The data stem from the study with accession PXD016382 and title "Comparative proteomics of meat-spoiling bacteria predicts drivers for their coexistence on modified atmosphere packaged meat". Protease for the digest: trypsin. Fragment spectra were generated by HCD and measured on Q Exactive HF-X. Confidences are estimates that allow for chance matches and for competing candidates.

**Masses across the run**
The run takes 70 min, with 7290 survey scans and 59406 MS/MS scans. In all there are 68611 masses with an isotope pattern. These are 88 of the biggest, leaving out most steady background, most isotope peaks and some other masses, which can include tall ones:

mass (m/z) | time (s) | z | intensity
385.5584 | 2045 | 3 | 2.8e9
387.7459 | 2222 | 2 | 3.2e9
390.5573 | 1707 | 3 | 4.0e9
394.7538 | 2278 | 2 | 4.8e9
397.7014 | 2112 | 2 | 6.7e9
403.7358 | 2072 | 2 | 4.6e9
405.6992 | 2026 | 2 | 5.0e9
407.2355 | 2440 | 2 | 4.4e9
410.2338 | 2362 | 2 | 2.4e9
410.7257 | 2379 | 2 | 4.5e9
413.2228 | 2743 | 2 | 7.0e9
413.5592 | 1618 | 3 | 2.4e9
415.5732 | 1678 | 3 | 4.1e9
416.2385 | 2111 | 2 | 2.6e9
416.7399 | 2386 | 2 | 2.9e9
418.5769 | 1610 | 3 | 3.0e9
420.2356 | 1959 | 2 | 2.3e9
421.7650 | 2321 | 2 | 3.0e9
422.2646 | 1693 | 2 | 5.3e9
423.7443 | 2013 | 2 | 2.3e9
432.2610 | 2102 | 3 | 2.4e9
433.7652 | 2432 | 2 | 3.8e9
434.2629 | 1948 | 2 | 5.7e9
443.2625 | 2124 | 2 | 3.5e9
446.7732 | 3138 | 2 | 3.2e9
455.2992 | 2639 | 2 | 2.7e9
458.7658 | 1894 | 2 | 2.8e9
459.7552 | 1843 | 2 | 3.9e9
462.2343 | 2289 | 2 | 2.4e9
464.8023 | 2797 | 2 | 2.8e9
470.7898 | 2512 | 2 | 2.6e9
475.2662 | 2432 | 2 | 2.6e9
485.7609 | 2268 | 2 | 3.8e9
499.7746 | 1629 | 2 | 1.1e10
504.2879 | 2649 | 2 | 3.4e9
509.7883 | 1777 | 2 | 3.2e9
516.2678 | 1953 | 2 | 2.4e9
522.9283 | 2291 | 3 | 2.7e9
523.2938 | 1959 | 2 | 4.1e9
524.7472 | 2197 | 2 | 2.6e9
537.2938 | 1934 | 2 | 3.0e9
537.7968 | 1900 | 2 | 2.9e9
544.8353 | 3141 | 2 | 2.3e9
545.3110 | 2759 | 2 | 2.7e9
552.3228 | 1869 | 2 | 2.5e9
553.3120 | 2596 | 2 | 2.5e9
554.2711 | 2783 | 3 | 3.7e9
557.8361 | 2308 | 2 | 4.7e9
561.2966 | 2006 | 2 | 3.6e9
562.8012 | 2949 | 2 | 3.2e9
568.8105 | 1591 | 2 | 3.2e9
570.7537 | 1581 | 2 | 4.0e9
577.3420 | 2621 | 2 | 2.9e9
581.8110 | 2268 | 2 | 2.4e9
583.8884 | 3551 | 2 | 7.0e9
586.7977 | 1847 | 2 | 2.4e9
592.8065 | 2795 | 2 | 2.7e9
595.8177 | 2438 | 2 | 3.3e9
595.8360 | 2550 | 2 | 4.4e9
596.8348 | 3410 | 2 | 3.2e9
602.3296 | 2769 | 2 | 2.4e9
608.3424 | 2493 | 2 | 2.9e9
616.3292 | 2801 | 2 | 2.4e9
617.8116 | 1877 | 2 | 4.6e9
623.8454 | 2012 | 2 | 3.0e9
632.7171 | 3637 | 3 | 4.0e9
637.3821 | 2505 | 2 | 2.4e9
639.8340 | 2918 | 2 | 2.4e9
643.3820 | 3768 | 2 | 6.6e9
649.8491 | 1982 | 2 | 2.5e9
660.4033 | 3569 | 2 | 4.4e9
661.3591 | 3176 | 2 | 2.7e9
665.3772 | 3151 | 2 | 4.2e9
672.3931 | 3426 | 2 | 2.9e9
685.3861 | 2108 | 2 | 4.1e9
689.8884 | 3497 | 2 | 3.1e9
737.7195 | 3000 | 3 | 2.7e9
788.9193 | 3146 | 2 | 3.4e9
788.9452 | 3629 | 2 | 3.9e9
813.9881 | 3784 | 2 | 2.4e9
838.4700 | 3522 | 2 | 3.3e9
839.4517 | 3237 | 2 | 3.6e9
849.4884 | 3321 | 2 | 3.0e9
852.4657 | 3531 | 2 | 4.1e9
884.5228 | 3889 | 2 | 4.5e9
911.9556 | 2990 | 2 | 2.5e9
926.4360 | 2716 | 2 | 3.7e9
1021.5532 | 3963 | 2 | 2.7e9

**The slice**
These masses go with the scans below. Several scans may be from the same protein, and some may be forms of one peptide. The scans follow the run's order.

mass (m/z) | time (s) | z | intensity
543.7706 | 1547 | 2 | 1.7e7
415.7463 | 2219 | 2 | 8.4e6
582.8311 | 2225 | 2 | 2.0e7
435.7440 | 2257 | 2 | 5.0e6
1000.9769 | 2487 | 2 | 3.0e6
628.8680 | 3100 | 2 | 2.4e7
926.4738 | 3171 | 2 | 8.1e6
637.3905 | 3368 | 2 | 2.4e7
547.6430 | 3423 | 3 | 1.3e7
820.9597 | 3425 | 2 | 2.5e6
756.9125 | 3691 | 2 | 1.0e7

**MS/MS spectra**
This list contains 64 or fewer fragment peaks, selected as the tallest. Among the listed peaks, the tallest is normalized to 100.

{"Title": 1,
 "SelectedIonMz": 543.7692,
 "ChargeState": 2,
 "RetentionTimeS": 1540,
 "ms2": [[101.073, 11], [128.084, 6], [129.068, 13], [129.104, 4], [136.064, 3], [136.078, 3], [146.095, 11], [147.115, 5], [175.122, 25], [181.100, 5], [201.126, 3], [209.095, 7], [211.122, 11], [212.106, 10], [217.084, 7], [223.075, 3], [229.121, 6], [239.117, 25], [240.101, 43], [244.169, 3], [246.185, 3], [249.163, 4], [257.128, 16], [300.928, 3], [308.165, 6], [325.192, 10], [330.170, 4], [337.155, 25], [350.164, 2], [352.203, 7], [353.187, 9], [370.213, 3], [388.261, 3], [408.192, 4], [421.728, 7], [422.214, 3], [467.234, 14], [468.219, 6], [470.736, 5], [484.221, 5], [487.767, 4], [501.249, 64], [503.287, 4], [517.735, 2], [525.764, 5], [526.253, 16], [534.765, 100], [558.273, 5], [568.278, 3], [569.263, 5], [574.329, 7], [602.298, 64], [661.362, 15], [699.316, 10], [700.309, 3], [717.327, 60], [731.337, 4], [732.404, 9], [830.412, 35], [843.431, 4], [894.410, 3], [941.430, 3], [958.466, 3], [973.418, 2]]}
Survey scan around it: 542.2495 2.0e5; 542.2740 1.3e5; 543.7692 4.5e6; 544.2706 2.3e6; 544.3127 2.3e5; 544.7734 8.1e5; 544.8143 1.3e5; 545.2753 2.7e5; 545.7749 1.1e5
Identified fragments:
- y(1)+, 175.12
- y(4)+, 501.25
- y(5)+, 602.30
- y(6)+, 717.33
- y(7)+, 830.41
- y(8)+, 958.47
- b(2)+, 257.13
- b(3)+, 370.21
- y(4)-NH3+, 484.22
- y(6)-H2O+, 699.32
- y(6)-H2O++, 350.16
- y(8)-H2O++, 470.74
- b(2)-H2O+, 239.12
- b(2)-NH3+, 240.10
- b(3)-H2O+, 352.20
- b(3)-NH3+, 353.19
- b(4)-H2O+, 467.23
- b(4)-NH3+, 468.22
- b(5)-H2O+, 568.28
- b(5)-NH3+, 569.26
- b(8)-H2O+, 894.41
- a(1)+, 101.07
- precursor-H2O++, 534.77
- internal-ID-CO, 201.13
- internal-PN, 212.11
- internal-DT, 217.08
- internal-ID, 229.12
- internal-IDT, 330.17
Plausible peptides: {"QQIDTPNDR": "99%"}
Protein: ABC transporter ATP-binding protein (CNY62_02695, A0A1D2L7Y9)
Further peaks fit a co-eluting peptide: EPQASADAAVK, 2+, precursor 543.78. Ions: y(1)+ 147.12, y(2)+ 246.19, y(4)+ 388.26, y(5)+ 503.29, y(6)+ 574.33, y(7)+ 661.36, y(8)+ 732.40

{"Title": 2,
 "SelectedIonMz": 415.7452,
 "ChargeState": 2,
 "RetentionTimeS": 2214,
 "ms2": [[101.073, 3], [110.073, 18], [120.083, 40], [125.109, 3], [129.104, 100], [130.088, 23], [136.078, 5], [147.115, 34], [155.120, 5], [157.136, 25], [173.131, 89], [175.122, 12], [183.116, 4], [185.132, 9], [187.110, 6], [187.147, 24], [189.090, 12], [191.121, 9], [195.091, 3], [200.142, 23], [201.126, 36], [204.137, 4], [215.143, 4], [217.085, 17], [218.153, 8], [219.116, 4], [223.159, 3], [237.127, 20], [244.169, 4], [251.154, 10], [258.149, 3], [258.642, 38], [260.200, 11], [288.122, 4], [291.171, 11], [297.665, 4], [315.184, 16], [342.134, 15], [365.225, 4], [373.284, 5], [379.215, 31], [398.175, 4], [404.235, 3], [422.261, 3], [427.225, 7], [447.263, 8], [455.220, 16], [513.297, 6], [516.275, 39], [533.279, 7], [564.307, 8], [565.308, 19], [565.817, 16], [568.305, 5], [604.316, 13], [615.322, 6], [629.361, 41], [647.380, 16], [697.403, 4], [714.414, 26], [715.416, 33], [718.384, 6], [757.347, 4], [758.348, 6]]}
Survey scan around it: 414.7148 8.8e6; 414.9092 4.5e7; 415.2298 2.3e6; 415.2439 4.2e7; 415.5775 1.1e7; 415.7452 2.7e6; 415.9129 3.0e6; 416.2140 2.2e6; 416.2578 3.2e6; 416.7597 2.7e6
Identified fragments:
- y(1)+, 175.12
- y(3)+, 379.22
- y(4)+, 516.28
- y(4)++, 258.64
- y(5)+, 629.36
- y(5)++, 315.18
- b(2)+, 201.13
- b(2)-H2O+, 183.12
- a(2)+, 173.13
- imm H, 110.07
- imm F, 120.08
Plausible peptides: {"SILHGFR picked at isotope +1": "85%", "something else": "15%"}
Protein: ABC transporter ATP-binding protein (CNY62_02695, A0A1D2L7Y9)

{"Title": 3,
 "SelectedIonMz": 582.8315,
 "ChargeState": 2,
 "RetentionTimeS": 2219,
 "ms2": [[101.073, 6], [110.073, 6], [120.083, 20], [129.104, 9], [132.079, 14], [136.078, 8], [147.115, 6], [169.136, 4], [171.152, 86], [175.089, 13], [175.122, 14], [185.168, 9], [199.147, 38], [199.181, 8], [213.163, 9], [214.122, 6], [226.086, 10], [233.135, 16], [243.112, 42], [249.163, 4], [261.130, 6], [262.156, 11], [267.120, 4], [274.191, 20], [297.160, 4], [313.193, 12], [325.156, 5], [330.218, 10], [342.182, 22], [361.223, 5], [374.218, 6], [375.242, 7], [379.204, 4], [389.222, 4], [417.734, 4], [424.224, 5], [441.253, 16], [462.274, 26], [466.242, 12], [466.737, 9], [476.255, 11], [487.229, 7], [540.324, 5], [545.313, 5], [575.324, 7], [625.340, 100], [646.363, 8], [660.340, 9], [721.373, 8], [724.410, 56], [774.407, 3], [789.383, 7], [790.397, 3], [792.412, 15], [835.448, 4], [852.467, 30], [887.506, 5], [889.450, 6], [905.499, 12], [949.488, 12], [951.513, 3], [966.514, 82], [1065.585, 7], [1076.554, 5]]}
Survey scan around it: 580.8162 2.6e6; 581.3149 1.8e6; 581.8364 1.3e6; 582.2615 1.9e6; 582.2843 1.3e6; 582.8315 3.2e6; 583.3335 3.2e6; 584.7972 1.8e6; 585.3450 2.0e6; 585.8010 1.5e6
Identified fragments:
- y(1)+, 175.12
- y(2)+, 262.16
- y(3)+, 375.24
- y(4)+, 462.27
- y(5)+, 625.34
- y(6)+, 724.41
- y(7)+, 852.47
- y(8)+, 966.51
- y(9)+, 1065.59
- b(2)+, 199.15
- b(3)+, 313.19
- b(4)+, 441.25
- b(5)+, 540.32
- y(7)-NH3+, 835.45
- y(7)-H2O++, 417.73
- y(8)-NH3+, 949.49
- b(4)-NH3+, 424.22
- a(2)+, 171.15
- internal-VN, 214.12
- internal-NQ, 243.11
- internal-VNQ, 342.18
- imm Q, 101.07
- imm Y, 136.08
Plausible peptides: {"VVNQVYSISR": "99%"}
Protein: ABC transporter ATP-binding protein (CNY62_02695, A0A1D2L7Y9)
Further peaks fit a co-eluting peptide: M(ox)IIAGASAYPR, 2+, precursor 583.31. Ions: b(2)+ 261.13, b(3)+ 374.22, y(7)+ 721.37, y(8)+ 792.41, y(9)+ 905.50

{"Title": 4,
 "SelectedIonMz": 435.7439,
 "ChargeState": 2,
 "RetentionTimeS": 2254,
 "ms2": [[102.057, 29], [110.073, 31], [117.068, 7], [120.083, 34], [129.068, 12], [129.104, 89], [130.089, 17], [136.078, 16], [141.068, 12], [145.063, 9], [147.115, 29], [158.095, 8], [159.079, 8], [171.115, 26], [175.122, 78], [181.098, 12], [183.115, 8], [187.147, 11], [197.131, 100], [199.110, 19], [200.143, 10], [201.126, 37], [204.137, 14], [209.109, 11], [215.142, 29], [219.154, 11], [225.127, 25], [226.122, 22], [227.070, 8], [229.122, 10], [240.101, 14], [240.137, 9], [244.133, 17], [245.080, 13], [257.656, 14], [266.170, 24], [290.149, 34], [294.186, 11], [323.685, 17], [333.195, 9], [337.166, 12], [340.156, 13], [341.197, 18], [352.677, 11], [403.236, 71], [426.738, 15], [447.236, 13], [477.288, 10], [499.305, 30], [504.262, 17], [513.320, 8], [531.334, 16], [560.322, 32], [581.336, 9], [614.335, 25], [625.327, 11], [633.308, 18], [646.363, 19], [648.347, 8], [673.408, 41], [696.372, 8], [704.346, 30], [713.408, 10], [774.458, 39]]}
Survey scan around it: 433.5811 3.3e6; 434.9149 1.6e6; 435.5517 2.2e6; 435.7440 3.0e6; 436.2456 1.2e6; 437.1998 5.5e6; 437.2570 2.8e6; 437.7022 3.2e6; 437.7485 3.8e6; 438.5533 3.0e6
Identified fragments:
- y(1)+, 175.12
- y(2)+, 290.15
- y(3)+, 403.24
- y(4)+, 531.33
- y(4)++, 266.17
- y(5)+, 646.36
- y(5)++, 323.69
- b(2)+, 225.13
- b(3)+, 340.16
- b(5)+, 581.34
- b(6)+, 696.37
- y(1)-NH3+, 158.10
- y(4)-H2O+, 513.32
- y(4)-NH3++, 257.66
- a(2)+, 197.13
- precursor-H2O++, 426.74
Plausible peptides: {"(pyro)-QLDKLDR": "99%"}
Protein: ABC transporter ATP-binding protein (CNY62_02695, A0A1D2L7Y9)

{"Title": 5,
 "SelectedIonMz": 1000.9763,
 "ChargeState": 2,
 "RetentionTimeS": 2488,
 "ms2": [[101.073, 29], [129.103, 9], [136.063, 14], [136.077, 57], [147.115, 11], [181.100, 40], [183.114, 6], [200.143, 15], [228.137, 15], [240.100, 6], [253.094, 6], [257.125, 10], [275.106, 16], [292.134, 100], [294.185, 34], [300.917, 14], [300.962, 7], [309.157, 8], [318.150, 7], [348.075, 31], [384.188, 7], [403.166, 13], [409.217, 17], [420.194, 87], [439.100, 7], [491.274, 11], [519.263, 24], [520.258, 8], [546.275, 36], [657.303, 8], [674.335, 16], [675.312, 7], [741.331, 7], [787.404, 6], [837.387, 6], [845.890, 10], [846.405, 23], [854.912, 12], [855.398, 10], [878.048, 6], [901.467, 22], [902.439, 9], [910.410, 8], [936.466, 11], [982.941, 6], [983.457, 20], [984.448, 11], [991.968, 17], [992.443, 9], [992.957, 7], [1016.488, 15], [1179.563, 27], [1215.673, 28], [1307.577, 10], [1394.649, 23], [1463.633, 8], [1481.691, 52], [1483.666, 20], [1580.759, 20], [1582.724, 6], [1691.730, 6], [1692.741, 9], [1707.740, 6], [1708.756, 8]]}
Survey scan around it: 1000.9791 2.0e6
Identified fragments:
- y(1)+, 147.12
- y(2)+, 294.19
- y(3)+, 409.22
- y(4)+, 546.28
- y(5)+, 674.34
- y(7)+, 901.47
- y(8)+, 1016.49
- y(9)+, 1179.56
- y(11)+, 1394.65
- y(12)+, 1481.69
- y(13)+, 1580.76
- y(14)++, 854.91
- b(2)+, 292.13
- b(3)+, 420.19
- b(4)+, 519.26
- b(8)+, 984.45
- y(1)-H2O+, 129.10
- y(5)-NH3+, 657.30
- y(14)-NH3++, 846.41
- b(2)-NH3+, 275.11
- b(3)-NH3+, 403.17
- b(6)-H2O+, 675.31
- precursor-NH3++, 991.97
- internal-QV-CO, 200.14
- internal-QV, 228.14
- imm Q, 101.07
- imm Y, 136.08
Plausible peptides: {"YQQVSSQYDNLQHDFK picked at isotope +1": "99%"}
Protein: ABC transporter ATP-binding protein (CNY62_02695, A0A1D2L7Y9)

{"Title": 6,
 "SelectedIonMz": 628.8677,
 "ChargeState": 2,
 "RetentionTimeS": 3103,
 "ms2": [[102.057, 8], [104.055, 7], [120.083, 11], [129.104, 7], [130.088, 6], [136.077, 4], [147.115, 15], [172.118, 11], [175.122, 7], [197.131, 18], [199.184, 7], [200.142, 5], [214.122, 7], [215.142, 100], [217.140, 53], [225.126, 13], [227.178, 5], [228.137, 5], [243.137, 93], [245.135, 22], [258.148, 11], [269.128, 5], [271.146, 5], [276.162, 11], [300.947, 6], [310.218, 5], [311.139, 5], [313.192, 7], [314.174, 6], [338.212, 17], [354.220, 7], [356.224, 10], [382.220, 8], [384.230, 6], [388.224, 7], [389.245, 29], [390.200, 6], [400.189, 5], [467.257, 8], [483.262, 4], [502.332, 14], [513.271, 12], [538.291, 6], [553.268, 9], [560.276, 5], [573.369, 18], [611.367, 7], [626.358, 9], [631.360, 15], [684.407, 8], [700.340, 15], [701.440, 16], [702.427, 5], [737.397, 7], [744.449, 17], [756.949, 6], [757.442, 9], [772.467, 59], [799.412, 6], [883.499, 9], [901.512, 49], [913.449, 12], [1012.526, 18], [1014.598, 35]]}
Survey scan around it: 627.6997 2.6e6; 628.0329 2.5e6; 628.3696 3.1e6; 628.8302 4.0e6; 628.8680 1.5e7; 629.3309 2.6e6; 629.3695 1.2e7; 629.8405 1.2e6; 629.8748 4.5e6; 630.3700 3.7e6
Identified fragments:
- y(1)+, 147.12
- y(2)+, 276.16
- y(3)+, 389.25
- y(4)+, 502.33
- y(5)+, 573.37
- y(7)+, 772.47
- y(8)+, 901.51
- y(9)+, 1014.60
- b(2)+, 243.14
- b(3)+, 356.22
- y(1)-H2O+, 129.10
- y(1)-NH3+, 130.09
- y(2)-H2O+, 258.15
- y(6)-NH3+, 684.41
- y(8)-H2O+, 883.50
- b(2)-H2O+, 225.13
- b(3)-H2O+, 338.21
- b(4)-H2O+, 467.26
- b(5)-H2O+, 538.29
- b(7)-H2O+, 737.40
- a(1)+, 102.06
- a(2)+, 215.14
- internal-LL-CO, 199.18
- internal-LL, 227.18
- internal-AQA, 271.15
- internal-QAI, 313.19
- internal-LEA, 314.17
- internal-AQAI, 384.23
- internal-EAQA, 400.19
Plausible peptides: {"ELLEAQAILEK": "98%"}
Protein: ABC transporter ATP-binding protein (CNY62_02695, A0A1D2L7Y9)
Further peaks fit a co-eluting peptide: MIVNVFYNEK, 2+, precursor 628.83. Ions: b(2)+ 245.14, y(4)+ 553.27, y(5)+ 700.34, y(6)+ 799.41, y(7)+ 913.45, y(8)+ 1012.53

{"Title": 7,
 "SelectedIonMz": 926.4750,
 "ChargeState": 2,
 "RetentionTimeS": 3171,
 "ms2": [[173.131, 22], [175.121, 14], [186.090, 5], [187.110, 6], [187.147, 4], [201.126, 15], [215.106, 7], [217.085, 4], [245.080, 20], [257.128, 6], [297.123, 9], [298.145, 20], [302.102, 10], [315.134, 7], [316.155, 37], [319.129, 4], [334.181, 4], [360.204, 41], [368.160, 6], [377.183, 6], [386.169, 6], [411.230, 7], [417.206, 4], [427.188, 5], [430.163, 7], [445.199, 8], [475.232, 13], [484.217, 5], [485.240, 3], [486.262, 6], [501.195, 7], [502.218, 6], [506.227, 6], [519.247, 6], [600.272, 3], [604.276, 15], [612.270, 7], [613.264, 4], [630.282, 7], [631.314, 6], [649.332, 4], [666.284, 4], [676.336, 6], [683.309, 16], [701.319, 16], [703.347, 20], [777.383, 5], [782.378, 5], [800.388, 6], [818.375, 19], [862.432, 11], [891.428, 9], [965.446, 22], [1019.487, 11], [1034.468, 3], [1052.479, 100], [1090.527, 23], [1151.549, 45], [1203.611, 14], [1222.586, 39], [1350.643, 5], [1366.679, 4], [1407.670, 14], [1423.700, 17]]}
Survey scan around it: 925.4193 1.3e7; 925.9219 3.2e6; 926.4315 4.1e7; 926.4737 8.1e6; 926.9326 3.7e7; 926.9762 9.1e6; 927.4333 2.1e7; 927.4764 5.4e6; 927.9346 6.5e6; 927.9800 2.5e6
Identified fragments:
- y(1)+, 175.12
- y(3)+, 377.18
- y(4)+, 506.23
- y(6)+, 676.34
- y(7)+, 777.38
- y(8)+, 891.43
- y(9)+, 1019.49
- y(10)+, 1090.53
- y(11)+, 1203.61
- y(12)+, 1366.68
- y(13)+, 1423.70
- b(2)+, 215.11
- b(3)+, 316.16
- b(5)+, 486.26
- b(6)+, 649.33
- y(13)-H2O++, 703.35
- b(3)-H2O+, 298.15
- b(4)-H2O+, 411.23
- b(6)-H2O+, 631.31
- a(2)+, 187.11
- internal-IGY, 334.18
Plausible peptides: {"DVTIGYLAQNTGLESDR": "99%"}
Protein: ABC transporter ATP-binding protein (CNY62_02695, A0A1D2L7Y9)
Further peaks fit a co-eluting peptide: SLDEGQAVSFDVEDGQR, 2+, precursor 926.43. Ions: b(2)+ 201.13, y(3)+ 360.20, b(4)+ 445.20, y(4)+ 475.23, b(5)+ 502.22, y(5)+ 604.28, b(6)+ 630.28, b(7)+ 701.32, b(8)+ 800.39, y(7)+ 818.38, y(8)+ 965.45, y(9)+ 1052.48, y(10)+ 1151.55, y(11)+ 1222.59, y(12)+ 1350.64, y(13)+ 1407.67

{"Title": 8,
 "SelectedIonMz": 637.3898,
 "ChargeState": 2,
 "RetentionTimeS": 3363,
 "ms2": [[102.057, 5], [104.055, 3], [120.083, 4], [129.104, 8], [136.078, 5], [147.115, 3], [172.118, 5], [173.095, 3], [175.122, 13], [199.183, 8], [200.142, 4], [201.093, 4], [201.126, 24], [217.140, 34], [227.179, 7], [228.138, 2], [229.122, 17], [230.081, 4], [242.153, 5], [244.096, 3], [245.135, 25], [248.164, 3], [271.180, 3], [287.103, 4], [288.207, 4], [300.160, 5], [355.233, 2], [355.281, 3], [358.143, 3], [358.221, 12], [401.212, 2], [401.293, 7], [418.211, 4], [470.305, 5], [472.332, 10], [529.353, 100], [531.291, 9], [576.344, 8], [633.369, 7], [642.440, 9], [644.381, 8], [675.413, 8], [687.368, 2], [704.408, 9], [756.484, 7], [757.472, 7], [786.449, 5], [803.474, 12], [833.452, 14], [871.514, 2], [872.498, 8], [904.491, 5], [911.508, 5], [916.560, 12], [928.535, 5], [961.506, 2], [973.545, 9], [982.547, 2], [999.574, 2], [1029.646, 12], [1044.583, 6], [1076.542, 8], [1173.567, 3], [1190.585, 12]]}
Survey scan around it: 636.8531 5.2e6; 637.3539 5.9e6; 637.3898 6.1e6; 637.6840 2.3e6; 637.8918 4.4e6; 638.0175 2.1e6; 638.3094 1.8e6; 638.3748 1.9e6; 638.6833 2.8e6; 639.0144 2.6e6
Identified fragments:
- y(1)+, 147.12
- y(2)+, 248.16
- y(5)+, 576.34
- y(6)+, 675.41
- y(7)+, 803.47
- y(8)+, 916.56
- y(9)+, 1029.65
- b(2)+, 245.14
- b(3)+, 358.22
- y(1)-H2O+, 129.10
- y(7)-NH3+, 786.45
- a(2)+, 217.14
- imm M, 104.06
Plausible peptides: {"MILLQVSQLTK": "99%"}
Protein: ABC transporter ATP-binding protein (CNY62_02695, A0A1D2L7Y9)
Further peaks fit a co-eluting peptide: DLATDLIINER, 2+, precursor 636.85. Ions: y(1)+ 175.12, b(2)+ 229.12, b(3)+ 300.16, b(4)+ 401.21, y(3)+ 418.21, y(5)+ 644.38, y(6)+ 757.47, y(7)+ 872.50, y(8)+ 973.55, y(9)+ 1044.58

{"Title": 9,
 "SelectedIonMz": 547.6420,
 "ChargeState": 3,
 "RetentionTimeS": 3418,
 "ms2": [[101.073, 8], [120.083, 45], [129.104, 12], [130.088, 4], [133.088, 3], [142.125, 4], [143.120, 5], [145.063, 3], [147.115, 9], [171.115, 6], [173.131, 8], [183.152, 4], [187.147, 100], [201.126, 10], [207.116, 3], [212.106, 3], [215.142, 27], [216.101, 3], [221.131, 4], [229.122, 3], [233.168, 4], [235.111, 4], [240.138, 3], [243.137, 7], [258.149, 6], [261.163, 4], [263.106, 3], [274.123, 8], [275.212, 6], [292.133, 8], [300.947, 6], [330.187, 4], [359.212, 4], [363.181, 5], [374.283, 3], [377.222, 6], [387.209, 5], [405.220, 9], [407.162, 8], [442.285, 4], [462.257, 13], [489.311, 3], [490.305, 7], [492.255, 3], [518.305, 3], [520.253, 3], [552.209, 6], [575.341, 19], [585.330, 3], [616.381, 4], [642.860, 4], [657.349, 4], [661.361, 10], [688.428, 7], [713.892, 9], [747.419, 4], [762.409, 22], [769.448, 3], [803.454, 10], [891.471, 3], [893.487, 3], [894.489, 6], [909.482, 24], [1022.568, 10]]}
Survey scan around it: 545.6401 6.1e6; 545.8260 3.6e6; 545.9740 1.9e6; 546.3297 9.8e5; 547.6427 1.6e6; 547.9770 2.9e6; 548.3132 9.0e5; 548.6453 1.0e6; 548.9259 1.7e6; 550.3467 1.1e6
Identified fragments:
- y(1)+, 147.12
- y(2)+, 275.21
- y(3)+, 374.28
- y(4)+, 489.31
- y(6)+, 661.36
- y(7)+, 762.41
- y(8)+, 909.48
- y(9)+, 1022.57
- y(12)++, 657.35
- y(13)++, 713.89
- b(2)+, 215.14
- y(1)-H2O+, 129.10
- y(1)-NH3+, 130.09
- y(8)-H2O+, 891.47
- a(2)+, 187.15
- internal-LG-CO, 143.12
- internal-LG, 171.12
- internal-SF-CO, 207.12
- internal-FL-CO, 233.17
- internal-SF, 235.11
- internal-LGS-H2O, 240.14
- internal-LGS, 258.15
- internal-FL, 261.16
- internal-LGSF, 405.22
- imm F, 120.08
Plausible peptides: {"TILGSFLFTGDDVKK": "99%"}
Protein: ABC transporter ATP-binding protein (CNY62_02695, A0A1D2L7Y9)
Further peaks fit a co-eluting peptide: SGFDILVMGR, 2+, precursor 547.79. Ions: b(2)+ 145.06, b(3)+ 292.13, b(4)+ 407.16, y(4)+ 462.26, y(5)+ 575.34, y(6)+ 688.43, y(7)+ 803.45

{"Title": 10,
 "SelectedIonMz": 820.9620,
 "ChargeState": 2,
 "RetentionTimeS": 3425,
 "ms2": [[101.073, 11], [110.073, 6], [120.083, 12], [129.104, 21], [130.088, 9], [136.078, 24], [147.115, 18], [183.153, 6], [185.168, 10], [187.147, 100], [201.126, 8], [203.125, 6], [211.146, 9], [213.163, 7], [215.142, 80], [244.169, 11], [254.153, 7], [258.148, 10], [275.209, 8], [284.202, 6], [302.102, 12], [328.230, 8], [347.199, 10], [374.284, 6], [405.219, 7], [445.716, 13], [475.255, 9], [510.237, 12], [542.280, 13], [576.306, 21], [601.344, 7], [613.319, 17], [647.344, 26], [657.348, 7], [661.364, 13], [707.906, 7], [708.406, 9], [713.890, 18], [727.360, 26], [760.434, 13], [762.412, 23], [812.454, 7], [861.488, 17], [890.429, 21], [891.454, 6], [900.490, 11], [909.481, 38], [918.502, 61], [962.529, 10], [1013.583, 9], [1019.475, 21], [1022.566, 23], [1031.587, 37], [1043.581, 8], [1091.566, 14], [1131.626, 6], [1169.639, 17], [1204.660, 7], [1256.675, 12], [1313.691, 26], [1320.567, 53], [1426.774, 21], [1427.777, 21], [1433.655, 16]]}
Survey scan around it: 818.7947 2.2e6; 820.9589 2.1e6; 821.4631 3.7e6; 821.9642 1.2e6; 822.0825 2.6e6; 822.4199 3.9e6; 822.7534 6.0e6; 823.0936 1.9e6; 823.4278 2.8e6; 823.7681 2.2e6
Same neutral mass as scan 9, in a different charge state and at about the same time. The peaks in common include scan 9's y(2)+, y(3)+, y(6)+, y(7)+, y(8)+, y(9)+, y(12)++ and y(13)++.
Identified fragments:
- y(1)+, 147.12
- y(2)+, 275.21
- y(3)+, 374.28
- y(6)+, 661.36
- y(7)+, 762.41
- y(8)+, 909.48
- y(9)+, 1022.57
- y(10)+, 1169.64
- y(11)+, 1256.68
- y(12)+, 1313.69
- y(12)++, 657.35
- y(13)+, 1426.77
- y(13)++, 713.89
- b(2)+, 215.14
- b(3)+, 328.23
- y(1)-H2O+, 129.10
- y(1)-NH3+, 130.09
- b(6)-H2O+, 601.34
- b(8)-H2O+, 861.49
- a(2)+, 187.15
- precursor-NH3++, 812.45
- internal-LGS, 258.15
- internal-ILG, 284.20
- internal-LGSF, 405.22
- imm F, 120.08
- y(13)+ isotope, 1427.78
Plausible peptides: {"TILGSFLFTGDDVKK": "99%"}
Protein: ABC transporter ATP-binding protein (CNY62_02695, A0A1D2L7Y9)

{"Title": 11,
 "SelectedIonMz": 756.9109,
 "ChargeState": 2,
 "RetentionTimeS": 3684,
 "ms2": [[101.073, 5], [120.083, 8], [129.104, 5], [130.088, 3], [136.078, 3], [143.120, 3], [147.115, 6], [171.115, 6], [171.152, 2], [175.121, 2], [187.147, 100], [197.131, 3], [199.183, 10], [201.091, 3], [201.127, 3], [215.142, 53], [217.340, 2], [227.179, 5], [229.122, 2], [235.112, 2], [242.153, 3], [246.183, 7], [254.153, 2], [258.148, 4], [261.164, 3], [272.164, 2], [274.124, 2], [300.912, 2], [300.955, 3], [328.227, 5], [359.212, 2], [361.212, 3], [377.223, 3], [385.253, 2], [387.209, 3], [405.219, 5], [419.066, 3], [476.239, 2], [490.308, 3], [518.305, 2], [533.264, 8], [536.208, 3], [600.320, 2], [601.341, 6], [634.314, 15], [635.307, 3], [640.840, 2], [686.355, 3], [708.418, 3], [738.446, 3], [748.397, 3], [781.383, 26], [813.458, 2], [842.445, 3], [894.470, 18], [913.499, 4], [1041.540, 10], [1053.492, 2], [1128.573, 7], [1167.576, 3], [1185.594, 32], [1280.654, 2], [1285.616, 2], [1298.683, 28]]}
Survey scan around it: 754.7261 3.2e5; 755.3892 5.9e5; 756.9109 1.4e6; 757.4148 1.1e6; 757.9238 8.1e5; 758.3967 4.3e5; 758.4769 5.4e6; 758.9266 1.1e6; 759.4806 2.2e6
Compared with scan 9, the neutral mass is about 128.10 Da lighter. Recurring here: that scan's b(2)+ and y(1)+. Shifted by that mass: scan 9's y(3)+ to 246.18 (y(2)+ here), y(4)+ to 361.21 (y(3)+ here), y(6)+ to 533.26 (y(5)+ here), y(7)+ to 634.31 (y(6)+ here), y(8)+ to 781.38 (y(7)+ here).
Identified fragments:
- y(1)+, 147.12
- y(2)+, 246.18
- y(3)+, 361.21
- y(4)+, 476.24
- y(5)+, 533.26
- y(6)+, 634.31
- y(7)+, 781.38
- y(8)+, 894.47
- y(9)+, 1041.54
- y(10)+, 1128.57
- y(11)+, 1185.59
- y(12)+, 1298.68
- b(2)+, 215.14
- b(3)+, 328.23
- b(4)+, 385.25
- y(1)-H2O+, 129.10
- y(1)-NH3+, 130.09
- y(11)-H2O+, 1167.58
- y(12)-H2O++, 640.84
- b(2)-H2O+, 197.13
- b(6)-H2O+, 601.34
- a(2)+, 187.15
- precursor-NH3++, 748.40
- internal-LG-CO, 143.12
- internal-LG, 171.12
- internal-IL-CO, 199.18
- internal-IL, 227.18
- internal-SF, 235.11
- internal-LGS, 258.15
- internal-FL, 261.16
- internal-LGSF, 405.22
- imm F, 120.08
Plausible peptides: {"TILGSFLFTGDDVK": "99%"}
Protein: ABC transporter ATP-binding protein (CNY62_02695, A0A1D2L7Y9)

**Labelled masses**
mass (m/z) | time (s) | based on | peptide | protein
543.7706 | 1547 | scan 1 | QQIDTPNDR | ABC transporter ATP-binding protein (A0A1D2L7Y9)
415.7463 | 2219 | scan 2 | SILHGFR picked at isotope +1 | ABC transporter ATP-binding protein (A0A1D2L7Y9)
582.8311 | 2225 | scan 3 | VVNQVYSISR | ABC transporter ATP-binding protein (A0A1D2L7Y9)
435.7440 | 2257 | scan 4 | (pyro)-QLDKLDR | ABC transporter ATP-binding protein (A0A1D2L7Y9)
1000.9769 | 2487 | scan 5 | YQQVSSQYDNLQHDFK picked at isotope +1 | ABC transporter ATP-binding protein (A0A1D2L7Y9)
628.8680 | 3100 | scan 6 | ELLEAQAILEK | ABC transporter ATP-binding protein (A0A1D2L7Y9)
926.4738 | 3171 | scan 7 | DVTIGYLAQNTGLESDR | ABC transporter ATP-binding protein (A0A1D2L7Y9)
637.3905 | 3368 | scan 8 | MILLQVSQLTK | ABC transporter ATP-binding protein (A0A1D2L7Y9)
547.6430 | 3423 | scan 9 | TILGSFLFTGDDVKK | ABC transporter ATP-binding protein (A0A1D2L7Y9)
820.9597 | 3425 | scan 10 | TILGSFLFTGDDVKK | ABC transporter ATP-binding protein (A0A1D2L7Y9)
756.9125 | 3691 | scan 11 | TILGSFLFTGDDVK | ABC transporter ATP-binding protein (A0A1D2L7Y9)

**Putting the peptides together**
- Scans 1, 2, 3, 4, 5, 6, 7, 8, 9, 10 and 11: 10 peptides of ABC transporter ATP-binding protein (CNY62_02695, A0A1D2L7Y9). These scans cover residues 1-11, 65-81, 120-135, 148-154, 229-238, 299-305, 429-443, 554-562 and 622-632 of its 642 residues.